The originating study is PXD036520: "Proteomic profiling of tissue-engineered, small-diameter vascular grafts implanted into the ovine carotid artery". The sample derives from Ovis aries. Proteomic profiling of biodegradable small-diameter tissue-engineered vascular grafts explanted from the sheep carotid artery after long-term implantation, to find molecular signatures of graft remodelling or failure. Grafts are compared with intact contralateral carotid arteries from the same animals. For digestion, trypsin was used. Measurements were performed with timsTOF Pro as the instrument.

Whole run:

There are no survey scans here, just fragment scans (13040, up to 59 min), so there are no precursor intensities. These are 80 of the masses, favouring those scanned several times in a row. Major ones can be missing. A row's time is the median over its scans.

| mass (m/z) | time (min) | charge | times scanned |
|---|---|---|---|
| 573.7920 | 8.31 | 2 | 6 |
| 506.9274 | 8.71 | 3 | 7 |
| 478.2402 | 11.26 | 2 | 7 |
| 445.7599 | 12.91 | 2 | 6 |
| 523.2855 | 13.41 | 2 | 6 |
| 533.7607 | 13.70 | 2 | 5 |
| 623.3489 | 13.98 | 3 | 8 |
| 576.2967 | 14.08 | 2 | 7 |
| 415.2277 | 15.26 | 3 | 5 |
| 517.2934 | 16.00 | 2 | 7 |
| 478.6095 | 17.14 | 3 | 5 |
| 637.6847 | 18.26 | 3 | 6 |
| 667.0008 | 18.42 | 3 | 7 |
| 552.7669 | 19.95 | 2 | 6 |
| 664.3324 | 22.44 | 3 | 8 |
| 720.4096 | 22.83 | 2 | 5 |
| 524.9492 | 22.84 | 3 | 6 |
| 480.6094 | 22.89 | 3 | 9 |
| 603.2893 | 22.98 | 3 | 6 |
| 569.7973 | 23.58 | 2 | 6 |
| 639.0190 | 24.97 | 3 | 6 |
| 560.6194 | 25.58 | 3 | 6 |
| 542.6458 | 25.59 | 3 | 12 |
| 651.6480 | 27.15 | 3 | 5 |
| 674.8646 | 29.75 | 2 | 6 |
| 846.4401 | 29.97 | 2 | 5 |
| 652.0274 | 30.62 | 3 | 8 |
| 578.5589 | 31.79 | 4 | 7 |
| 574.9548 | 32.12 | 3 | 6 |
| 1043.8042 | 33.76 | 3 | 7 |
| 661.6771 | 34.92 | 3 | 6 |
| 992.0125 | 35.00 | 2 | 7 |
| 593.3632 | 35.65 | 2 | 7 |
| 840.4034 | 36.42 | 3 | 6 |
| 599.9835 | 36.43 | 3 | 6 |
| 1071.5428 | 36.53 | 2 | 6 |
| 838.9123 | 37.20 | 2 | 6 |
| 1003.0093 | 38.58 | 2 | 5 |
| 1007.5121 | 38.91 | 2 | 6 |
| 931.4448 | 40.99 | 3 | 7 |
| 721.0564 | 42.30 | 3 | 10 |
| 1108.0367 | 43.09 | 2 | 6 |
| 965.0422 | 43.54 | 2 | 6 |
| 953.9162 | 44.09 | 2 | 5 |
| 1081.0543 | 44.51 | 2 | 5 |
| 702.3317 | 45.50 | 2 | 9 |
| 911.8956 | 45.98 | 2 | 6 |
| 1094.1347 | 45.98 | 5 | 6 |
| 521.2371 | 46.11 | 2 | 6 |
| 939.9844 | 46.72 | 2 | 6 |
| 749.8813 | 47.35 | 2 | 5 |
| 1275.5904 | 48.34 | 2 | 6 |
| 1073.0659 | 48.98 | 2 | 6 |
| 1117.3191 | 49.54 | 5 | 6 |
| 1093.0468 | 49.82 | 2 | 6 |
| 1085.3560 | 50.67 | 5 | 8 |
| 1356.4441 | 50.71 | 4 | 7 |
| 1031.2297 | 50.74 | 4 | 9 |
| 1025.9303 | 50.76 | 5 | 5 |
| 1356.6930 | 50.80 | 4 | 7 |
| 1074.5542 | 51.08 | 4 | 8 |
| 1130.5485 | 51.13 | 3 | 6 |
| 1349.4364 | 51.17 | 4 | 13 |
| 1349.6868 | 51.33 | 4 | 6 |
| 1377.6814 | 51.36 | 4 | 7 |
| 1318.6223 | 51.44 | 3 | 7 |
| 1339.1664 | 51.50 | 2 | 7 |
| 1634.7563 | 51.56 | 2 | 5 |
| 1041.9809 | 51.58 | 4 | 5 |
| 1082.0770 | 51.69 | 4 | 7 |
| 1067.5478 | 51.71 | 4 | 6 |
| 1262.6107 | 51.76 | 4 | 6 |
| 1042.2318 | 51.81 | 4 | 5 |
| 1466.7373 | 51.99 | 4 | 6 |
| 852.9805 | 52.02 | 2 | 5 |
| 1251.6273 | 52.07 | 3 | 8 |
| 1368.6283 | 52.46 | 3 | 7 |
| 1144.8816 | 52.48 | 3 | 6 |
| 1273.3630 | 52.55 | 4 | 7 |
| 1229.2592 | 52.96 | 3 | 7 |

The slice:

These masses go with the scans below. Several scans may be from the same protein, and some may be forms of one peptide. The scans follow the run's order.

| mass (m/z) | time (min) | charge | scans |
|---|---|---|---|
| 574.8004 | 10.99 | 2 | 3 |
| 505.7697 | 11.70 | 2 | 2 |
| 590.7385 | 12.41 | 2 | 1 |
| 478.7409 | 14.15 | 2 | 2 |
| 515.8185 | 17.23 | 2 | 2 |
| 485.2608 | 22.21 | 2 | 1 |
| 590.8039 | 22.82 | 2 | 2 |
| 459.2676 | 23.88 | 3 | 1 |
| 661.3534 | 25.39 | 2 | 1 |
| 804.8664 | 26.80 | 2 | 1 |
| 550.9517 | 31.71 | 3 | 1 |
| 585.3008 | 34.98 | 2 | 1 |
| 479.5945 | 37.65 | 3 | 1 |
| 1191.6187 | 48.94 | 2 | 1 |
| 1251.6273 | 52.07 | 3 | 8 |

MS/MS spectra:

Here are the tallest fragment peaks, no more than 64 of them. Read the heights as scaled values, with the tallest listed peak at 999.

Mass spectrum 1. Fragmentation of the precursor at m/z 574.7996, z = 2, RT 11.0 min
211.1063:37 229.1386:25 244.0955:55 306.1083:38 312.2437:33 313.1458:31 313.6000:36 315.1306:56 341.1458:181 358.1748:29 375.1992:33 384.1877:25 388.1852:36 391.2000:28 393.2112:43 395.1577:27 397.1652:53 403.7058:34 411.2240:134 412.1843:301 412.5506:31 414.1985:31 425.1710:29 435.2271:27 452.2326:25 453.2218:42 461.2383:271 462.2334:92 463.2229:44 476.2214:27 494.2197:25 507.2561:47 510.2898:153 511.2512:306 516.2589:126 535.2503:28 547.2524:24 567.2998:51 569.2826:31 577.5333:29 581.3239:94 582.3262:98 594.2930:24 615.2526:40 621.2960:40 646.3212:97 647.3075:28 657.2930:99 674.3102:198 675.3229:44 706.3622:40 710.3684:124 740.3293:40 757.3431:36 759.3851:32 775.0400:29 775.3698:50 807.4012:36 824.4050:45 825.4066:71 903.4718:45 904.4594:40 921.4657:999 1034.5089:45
Proposed sequence: VQPNEAVYTK
Match confidence: 99%
Other candidates: -
Ion assignments:
b(2)-NH3 211.11
internal NEA 315.13
internal PNE 341.15
y(3)-H2O 393.21
y(7)-H2O 2+ 403.71
y(3) 411.22
internal NEAV 414.20
y(8)-H2O 2+ 452.23
y(8) 2+ 461.24
y(4) 510.29
internal PNEAV 511.25
y(9)-H2O 2+ 516.26
y(5) 581.32
b(6)-H2O 621.30
internal PNEAVY 674.31
y(6) 710.37
y(7)-NH3 807.40
y(7) 824.41
y(8)-H2O 903.47
y(8) 921.47

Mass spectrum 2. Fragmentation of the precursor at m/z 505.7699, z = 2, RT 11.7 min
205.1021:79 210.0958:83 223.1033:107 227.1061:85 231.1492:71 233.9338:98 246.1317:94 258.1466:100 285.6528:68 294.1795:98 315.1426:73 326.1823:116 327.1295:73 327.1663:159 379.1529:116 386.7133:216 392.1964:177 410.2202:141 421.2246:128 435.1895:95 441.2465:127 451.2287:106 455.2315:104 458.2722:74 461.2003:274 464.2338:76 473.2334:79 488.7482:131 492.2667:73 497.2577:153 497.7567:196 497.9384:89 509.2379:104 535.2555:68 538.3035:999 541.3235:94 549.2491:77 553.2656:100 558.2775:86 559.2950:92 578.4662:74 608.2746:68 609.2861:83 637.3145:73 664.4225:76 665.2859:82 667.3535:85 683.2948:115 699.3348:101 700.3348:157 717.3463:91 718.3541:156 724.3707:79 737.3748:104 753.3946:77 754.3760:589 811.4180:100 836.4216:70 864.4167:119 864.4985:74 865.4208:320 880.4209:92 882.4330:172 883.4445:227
Proposed sequence: KQSEPFFK
Match confidence: 99%
Other candidates: -
Ion assignments:
b(5) 2+ 285.65
y(2) 294.18
b(3)-H2O 326.18
b(3)-NH3 327.17
internal PFF 392.20
y(3) 441.25
b(4)-H2O 455.23
internal SEPF 461.20
b(4) 473.23
p-NH3 2+ 497.26
y(4) 538.30
b(5)-NH3 553.27
y(5) 667.35
b(6)-H2O 699.33
b(6)-NH3 700.33
b(6) 717.35
y(6) 754.38
a(7) 836.42
b(7) 864.42
y(7)-NH3 865.42
y(7) 882.43

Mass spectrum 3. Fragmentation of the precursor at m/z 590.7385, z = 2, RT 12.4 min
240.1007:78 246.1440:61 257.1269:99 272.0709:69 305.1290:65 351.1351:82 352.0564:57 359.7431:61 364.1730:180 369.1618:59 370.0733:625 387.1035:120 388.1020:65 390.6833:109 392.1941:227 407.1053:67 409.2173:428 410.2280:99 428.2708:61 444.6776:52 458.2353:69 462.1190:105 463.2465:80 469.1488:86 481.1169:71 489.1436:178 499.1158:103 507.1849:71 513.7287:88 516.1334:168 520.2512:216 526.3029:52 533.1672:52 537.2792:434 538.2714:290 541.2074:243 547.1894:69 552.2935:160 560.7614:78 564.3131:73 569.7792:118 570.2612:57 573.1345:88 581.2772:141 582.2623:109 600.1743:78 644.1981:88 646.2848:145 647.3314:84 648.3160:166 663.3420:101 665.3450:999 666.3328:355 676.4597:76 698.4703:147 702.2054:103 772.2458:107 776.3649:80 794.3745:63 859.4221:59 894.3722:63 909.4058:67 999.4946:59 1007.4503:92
Proposed sequence: C(cam)Q(-nh3)DEQQYAR
Match confidence: 90%
Other candidates: -
Ion assignments:
internal QQ 257.13
b(2) 272.07
b(3)-NH3 370.07
b(3) 387.10
y(3)-NH3 392.19
y(3) 409.22
b(4)-NH3 499.12
b(4) 516.13
y(4)-NH3 520.25
y(4) 537.28
b(5) 644.20
y(5)-NH3 648.32
y(5) 665.35
b(6) 772.25
y(6)-H2O 776.36
y(6) 794.37
y(7) 909.41

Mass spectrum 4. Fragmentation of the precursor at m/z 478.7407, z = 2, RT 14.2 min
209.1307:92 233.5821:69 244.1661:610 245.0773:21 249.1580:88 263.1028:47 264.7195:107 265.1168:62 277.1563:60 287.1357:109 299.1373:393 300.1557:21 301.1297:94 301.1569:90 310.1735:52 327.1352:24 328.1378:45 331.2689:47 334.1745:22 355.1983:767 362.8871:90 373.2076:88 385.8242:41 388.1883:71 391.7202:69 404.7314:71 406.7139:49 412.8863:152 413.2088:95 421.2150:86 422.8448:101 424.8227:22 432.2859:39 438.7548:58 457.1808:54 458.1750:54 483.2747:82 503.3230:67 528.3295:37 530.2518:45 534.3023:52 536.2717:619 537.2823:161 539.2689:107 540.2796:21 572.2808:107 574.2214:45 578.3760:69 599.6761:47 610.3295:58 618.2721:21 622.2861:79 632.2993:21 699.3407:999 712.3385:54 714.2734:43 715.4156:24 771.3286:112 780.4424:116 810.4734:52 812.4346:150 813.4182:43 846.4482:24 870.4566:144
Proposed sequence: SGIYYEPK
Match confidence: 99%
Other candidates: -
Ion assignments:
y(2) 244.17
internal IY-CO 249.16
internal IY 277.16
internal YY-CO 299.14
internal YY 327.14
internal GIY 334.17
y(3)-H2O 355.20
y(3) 373.21
y(6) 2+ 406.71
b(4) 421.22
y(4) 536.27
y(5) 699.34
y(6) 812.43

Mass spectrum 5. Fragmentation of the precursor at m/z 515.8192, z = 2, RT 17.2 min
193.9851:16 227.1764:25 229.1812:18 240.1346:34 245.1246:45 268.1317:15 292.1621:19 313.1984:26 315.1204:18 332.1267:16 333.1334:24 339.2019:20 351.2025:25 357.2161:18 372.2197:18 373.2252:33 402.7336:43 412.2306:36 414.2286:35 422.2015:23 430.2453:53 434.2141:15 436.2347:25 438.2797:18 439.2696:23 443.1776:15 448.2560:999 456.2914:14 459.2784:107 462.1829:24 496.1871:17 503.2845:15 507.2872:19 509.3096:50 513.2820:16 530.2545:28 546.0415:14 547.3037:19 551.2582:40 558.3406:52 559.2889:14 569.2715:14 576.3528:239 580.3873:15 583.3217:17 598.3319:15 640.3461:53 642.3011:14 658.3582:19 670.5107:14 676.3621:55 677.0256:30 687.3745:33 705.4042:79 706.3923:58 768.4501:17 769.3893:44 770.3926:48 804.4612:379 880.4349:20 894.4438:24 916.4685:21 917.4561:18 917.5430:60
Proposed sequence: IIVEKPFGK
Match confidence: 99%
Other candidates: -
Ion assignments:
b(2) 227.18
internal VEK-H2O 339.20
y(3) 351.20
internal VEK 357.22
internal KPF 373.23
y(7) 2+ 402.73
y(4)-H2O 430.25
y(4) 448.26
y(8) 2+ 459.28
y(5) 576.35
y(6)-H2O 687.37
y(6) 705.40
y(7) 804.46
y(8) 917.54

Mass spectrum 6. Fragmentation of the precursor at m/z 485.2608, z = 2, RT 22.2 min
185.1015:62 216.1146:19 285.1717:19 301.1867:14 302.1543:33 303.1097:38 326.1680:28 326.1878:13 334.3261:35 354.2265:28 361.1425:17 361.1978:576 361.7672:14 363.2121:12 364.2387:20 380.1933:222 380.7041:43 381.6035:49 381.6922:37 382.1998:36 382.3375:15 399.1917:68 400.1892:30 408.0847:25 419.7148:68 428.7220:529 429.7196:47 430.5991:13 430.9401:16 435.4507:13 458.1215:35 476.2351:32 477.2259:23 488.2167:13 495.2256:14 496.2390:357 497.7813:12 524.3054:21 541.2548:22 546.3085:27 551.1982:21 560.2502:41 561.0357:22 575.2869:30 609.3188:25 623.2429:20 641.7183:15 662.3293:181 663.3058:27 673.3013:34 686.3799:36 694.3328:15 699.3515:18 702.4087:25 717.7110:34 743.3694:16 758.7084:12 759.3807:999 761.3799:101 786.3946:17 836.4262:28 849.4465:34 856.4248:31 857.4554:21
Proposed sequence: IPPSVDWR
Match confidence: 95%
Other candidates: -
Ion assignments:
y(2) 361.20
y(6) 2+ 380.19
y(7)-H2O 2+ 419.71
y(7) 2+ 428.72
internal SVDW 488.22
internal PPSVD 496.24
y(4) 575.29
b(6) 609.32
y(5) 662.33
y(6) 759.38
y(7) 856.42

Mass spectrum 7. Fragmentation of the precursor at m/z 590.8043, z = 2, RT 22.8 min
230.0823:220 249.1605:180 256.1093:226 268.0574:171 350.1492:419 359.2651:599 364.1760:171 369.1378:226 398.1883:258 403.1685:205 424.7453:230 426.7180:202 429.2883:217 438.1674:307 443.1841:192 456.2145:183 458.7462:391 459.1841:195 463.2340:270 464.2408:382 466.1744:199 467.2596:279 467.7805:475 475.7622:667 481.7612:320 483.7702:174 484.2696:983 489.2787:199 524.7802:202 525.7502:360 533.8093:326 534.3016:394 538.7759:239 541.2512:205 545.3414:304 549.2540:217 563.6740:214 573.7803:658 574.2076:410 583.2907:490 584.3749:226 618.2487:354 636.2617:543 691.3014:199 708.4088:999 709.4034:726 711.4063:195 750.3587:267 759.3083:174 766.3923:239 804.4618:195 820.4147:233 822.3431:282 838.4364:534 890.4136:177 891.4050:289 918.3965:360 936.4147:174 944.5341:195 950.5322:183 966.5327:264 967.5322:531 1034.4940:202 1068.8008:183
Proposed sequence: DDNKYWLVK
Match confidence: 99%
Other candidates: -
Ion assignments:
y(3) 359.27
internal YWL 463.23
y(7)-NH3 2+ 467.26
y(8)-NH3 2+ 524.78
y(4) 545.34
b(5)-H2O 618.25
b(5) 636.26
y(5) 708.41
b(6) 822.34
b(7)-NH3 918.40
b(8) 1034.49

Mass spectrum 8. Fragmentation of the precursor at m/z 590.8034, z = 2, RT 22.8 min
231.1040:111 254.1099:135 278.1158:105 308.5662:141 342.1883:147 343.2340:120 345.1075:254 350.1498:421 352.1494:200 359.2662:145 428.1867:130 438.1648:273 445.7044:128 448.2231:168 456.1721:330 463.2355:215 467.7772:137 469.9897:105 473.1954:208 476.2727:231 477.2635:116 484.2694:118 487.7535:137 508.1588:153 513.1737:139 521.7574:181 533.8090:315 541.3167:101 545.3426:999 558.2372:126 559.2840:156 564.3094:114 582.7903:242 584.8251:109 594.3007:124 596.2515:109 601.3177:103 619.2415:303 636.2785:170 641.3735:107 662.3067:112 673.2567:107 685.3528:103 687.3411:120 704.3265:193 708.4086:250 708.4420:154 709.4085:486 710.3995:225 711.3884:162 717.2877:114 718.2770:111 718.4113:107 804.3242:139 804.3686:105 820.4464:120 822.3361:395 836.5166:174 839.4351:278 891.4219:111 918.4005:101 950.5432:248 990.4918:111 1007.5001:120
Same precursor as scan 7 and at about the same time. Recurring here: scan 7's b(6), y(3), y(4) and y(5).
Proposed sequence: DDNKYWLVK
Match confidence: 98%
Other candidates: -
Ion assignments:
b(3) 345.11
y(3) 359.27
b(4)-NH3 456.17
internal YWL 463.24
b(4) 473.20
y(4) 545.34
b(5)-NH3 619.24
y(5) 708.41
b(6)-H2O 804.32
b(6) 822.34
y(6) 836.52
b(7)-NH3 918.40
y(7) 950.54

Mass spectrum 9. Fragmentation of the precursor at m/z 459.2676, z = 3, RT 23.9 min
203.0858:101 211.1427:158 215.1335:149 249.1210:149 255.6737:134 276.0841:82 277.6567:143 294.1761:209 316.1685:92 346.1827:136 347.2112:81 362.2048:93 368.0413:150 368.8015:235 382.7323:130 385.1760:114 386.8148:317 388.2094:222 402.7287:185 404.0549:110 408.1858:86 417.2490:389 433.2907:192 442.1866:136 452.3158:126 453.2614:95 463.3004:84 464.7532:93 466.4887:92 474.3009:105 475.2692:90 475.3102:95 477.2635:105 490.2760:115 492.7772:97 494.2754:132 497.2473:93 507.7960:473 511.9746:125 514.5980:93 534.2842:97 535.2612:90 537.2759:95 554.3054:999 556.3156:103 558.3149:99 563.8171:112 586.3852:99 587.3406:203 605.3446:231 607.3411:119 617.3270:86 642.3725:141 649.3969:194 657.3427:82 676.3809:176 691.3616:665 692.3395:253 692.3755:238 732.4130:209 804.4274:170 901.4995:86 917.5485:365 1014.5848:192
Proposed sequence: IFTPLLHHIER
Match confidence: 99%
Other candidates: -
Ion assignments:
y(4) 2+ 277.66
y(5) 2+ 346.18
b(3) 362.20
internal LHH 388.21
y(6) 2+ 402.73
y(3) 417.25
p-H2O 3+ 453.26
y(8) 2+ 507.80
y(4)-NH3 537.28
y(4) 554.31
y(9) 2+ 558.31
y(5) 691.36
y(7) 917.55
y(8) 1014.58

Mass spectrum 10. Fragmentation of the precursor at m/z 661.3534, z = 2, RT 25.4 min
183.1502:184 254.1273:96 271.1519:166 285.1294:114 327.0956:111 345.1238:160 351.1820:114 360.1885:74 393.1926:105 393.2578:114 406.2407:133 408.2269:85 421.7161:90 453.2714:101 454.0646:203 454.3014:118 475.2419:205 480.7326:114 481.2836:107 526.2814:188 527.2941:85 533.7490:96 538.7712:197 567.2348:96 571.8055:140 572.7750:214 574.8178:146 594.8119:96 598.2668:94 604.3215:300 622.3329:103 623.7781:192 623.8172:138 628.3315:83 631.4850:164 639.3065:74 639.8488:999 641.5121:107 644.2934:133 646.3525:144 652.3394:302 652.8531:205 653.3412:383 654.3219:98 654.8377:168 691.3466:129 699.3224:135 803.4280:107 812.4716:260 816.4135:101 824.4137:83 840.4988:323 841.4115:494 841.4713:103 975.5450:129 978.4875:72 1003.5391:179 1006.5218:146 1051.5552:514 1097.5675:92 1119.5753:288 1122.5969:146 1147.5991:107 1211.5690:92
Proposed sequence: (carb)-ARPIPYVYGSR
Match confidence: 75%
Other candidates: -
Ion assignments:
b(2)-NH3 254.13
b(2) 271.15
b(3)-NH3 351.18
internal PYV 360.19
b(4) 481.28
y(9) 2+ 526.28
y(10) 2+ 604.32
p-H2O 2+ 652.34
p-NH3 2+ 652.85
y(7) 841.41
a(8) 975.55
b(8) 1003.54
y(9) 1051.56
b(10) 1147.60

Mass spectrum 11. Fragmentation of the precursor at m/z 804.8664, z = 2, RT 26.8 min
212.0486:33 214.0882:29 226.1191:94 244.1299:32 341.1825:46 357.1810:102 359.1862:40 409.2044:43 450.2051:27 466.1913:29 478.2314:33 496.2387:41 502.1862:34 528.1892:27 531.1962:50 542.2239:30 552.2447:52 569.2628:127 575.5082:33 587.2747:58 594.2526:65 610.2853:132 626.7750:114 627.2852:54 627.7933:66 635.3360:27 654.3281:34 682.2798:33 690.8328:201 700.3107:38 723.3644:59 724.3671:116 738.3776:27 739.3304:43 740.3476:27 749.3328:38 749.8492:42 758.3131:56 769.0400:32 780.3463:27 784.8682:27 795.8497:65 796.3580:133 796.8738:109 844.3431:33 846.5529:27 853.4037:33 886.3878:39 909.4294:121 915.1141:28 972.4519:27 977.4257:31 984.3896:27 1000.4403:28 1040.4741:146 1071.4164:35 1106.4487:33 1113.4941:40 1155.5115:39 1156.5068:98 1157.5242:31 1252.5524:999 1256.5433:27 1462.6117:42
Proposed sequence: no confident match

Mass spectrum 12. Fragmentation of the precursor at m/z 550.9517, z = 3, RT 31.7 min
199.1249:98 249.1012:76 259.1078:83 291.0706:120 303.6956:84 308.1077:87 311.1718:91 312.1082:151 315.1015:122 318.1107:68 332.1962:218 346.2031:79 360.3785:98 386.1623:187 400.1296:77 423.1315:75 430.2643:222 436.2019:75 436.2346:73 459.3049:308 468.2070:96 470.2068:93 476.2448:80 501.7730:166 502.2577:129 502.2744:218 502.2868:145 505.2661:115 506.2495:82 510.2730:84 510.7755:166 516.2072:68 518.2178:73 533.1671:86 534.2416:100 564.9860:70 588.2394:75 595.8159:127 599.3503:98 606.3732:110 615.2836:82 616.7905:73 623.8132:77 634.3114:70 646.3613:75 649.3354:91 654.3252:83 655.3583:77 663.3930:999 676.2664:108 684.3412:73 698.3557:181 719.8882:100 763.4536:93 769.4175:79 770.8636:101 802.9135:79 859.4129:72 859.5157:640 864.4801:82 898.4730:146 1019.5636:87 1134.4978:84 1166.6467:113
Proposed sequence: VGVNDFC(cam)PVGFGVKR
Match confidence: 90%
Other candidates: -
Ion assignments:
y(5) 2+ 303.70
internal FC(cam) 308.11
y(6) 2+ 332.20
internal DFC(cam) 423.13
y(8) 2+ 430.26
y(4) 459.30
b(5)-NH3 468.21
y(9)-NH3 2+ 501.77
y(9) 2+ 510.27
y(5) 606.37
b(6)-NH3 615.28
y(6)-NH3 646.36
y(6) 663.39
y(12) 2+ 698.36
y(8) 859.52
y(9) 1019.56

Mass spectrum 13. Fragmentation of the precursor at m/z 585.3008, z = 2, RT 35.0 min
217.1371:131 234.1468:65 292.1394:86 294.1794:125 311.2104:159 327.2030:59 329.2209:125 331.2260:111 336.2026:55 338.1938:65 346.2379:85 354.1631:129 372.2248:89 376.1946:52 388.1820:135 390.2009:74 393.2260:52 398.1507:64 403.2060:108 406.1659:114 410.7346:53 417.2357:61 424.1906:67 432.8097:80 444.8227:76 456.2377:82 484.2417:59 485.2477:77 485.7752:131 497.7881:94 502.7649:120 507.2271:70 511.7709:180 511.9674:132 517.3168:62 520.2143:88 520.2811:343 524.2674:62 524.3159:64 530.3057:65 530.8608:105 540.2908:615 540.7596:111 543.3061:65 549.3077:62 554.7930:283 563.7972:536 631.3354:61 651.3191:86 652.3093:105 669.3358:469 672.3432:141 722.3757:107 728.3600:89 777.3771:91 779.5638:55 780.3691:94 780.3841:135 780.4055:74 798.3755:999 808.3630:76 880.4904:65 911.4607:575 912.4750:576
Proposed sequence: (carb)-SKLEEFFAR
Match confidence: 85%
Other candidates: -
Ion assignments:
b(3) 372.22
y(3)-NH3 376.19
y(3) 393.23
y(7) 2+ 456.24
b(4)-NH3 484.24
y(8)-NH3 2+ 511.77
y(8) 2+ 520.28
y(4) 540.29
y(5)-H2O 651.32
y(5)-NH3 652.31
y(5) 669.34
b(6) 777.38
y(6)-H2O 780.37
y(6) 798.38
y(7) 911.46

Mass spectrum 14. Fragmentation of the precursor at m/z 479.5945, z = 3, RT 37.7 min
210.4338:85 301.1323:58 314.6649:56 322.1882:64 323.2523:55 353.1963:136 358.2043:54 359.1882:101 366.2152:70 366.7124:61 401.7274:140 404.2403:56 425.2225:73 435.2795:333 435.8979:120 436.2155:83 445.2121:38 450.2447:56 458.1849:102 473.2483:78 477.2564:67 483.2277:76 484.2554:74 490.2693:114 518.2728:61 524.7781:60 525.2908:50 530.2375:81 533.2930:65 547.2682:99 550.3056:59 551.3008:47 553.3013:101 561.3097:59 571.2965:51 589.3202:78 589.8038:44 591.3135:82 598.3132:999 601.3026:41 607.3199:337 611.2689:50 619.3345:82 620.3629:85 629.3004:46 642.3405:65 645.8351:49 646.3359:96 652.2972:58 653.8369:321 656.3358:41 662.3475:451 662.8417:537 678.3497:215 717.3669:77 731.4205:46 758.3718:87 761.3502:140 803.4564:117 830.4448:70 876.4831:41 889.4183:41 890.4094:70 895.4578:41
Proposed sequence: LQFRDVAGDIFR
Match confidence: 99%
Other candidates: -
Ion assignments:
y(2) 322.19
y(3) 435.28
internal FRDV 518.27
y(9) 2+ 524.78
y(4) 550.31
y(5)-H2O 589.32
y(10)-NH3 2+ 589.80
y(10) 2+ 598.31
y(5) 607.32
b(5)-H2O 642.34
y(11)-NH3 2+ 653.84
y(11) 2+ 662.35
y(6) 678.35
b(7) 830.44

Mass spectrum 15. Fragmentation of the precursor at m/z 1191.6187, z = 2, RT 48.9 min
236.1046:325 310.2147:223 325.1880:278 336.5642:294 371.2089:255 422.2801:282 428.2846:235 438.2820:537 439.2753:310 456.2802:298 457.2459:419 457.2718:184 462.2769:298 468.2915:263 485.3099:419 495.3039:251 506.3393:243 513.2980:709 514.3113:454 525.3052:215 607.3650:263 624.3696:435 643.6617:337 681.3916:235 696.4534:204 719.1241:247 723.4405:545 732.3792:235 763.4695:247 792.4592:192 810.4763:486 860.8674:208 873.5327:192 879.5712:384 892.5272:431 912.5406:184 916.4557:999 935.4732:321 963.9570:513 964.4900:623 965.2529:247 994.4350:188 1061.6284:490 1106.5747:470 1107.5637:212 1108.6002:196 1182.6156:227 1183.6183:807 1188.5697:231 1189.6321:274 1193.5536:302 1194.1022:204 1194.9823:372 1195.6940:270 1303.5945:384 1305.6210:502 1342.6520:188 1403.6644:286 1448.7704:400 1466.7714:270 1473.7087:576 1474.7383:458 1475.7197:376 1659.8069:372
Proposed sequence: AVATLGPISVAVDASNPSFQFYK
Match confidence: 99%
Other candidates: -
Ion assignments:
b(4)-H2O 325.19
a(5) 428.28
b(5) 456.28
y(3) 457.25
a(6) 485.31
b(6) 513.30
b(8) 723.44
y(5) 732.38
b(9)-H2O 792.46
b(9) 810.48
y(7) 916.46
y(17) 2+ 935.47
b(12)-H2O 1061.63
y(21) 2+ 1106.57
p-H2O 2+ 1182.62
y(10) 1188.57
y(11) 1303.59
b(16)-H2O 1448.77
b(16) 1466.77
y(13) 1473.71
y(15) 1659.81

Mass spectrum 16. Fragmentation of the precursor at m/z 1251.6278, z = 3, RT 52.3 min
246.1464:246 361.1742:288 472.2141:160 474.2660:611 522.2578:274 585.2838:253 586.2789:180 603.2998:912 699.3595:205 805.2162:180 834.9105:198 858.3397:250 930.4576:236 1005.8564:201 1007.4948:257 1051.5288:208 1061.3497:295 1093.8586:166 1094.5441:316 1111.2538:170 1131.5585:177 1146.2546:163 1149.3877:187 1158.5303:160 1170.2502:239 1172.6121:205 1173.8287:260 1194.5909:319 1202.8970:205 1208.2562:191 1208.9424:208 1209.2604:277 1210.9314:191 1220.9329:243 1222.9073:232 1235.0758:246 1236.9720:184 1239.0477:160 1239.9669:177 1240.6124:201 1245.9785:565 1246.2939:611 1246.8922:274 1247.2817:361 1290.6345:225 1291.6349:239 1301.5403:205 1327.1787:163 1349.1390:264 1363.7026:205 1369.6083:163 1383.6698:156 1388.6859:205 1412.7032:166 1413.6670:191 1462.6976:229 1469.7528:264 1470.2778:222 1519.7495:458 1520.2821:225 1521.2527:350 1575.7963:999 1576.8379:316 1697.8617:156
Proposed sequence: no peptide assigned

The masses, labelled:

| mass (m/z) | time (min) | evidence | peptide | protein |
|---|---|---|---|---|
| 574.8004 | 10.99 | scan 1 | VQPNEAVYTK | G6PD |
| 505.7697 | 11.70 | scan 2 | KQSEPFFK | G6PD |
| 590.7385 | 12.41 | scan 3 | C(cam)Q(-nh3)DEQQYAR | PH domain-containing protein (A0A6P7D8V5) |
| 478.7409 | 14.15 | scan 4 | SGIYYEPK | Cathepsin L1 (A0A836AMI1) |
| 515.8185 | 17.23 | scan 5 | IIVEKPFGK | G6PD |
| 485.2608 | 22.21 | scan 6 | IPPSVDWR | Cathepsin L1 (A0A836AMI1) |
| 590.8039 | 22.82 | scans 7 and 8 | DDNKYWLVK | Cathepsin L1 (A0A836AMI1) |
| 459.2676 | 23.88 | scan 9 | IFTPLLHHIER | G6PD |
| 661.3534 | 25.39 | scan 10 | (carb)-ARPIPYVYGSR (uncertain) | G6PD, if the peptide is right |
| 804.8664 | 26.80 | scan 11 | unlabelled | - |
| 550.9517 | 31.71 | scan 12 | VGVNDFC(cam)PVGFGVKR | BGN |
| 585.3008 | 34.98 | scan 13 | (carb)-SKLEEFFAR | G6PD |
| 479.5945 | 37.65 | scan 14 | LQFRDVAGDIFR | G6PD |
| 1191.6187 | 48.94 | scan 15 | AVATLGPISVAVDASNPSFQFYK | Cathepsin L1 (A0A836AMI1) |
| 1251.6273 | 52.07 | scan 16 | unlabelled | - |

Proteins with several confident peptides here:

- Scans 1, 2, 5, 9, 13 and 14: 6 peptides of Glucose-6-phosphate dehydrogenase (G6PD, A0AC11C586). These scans cover residues 181-188, 195-203, 266-274, 470-481, 493-502 and 563-573 of its 614 residues. Scan 10 may belong here too.
- Scans 4, 6, 7, 8 and 15: 4 peptides of Cathepsin L1 (JEQ12_008862, A0A836AMI1). These scans cover residues 231-238, 355-385 and 408-416 of its 450 residues.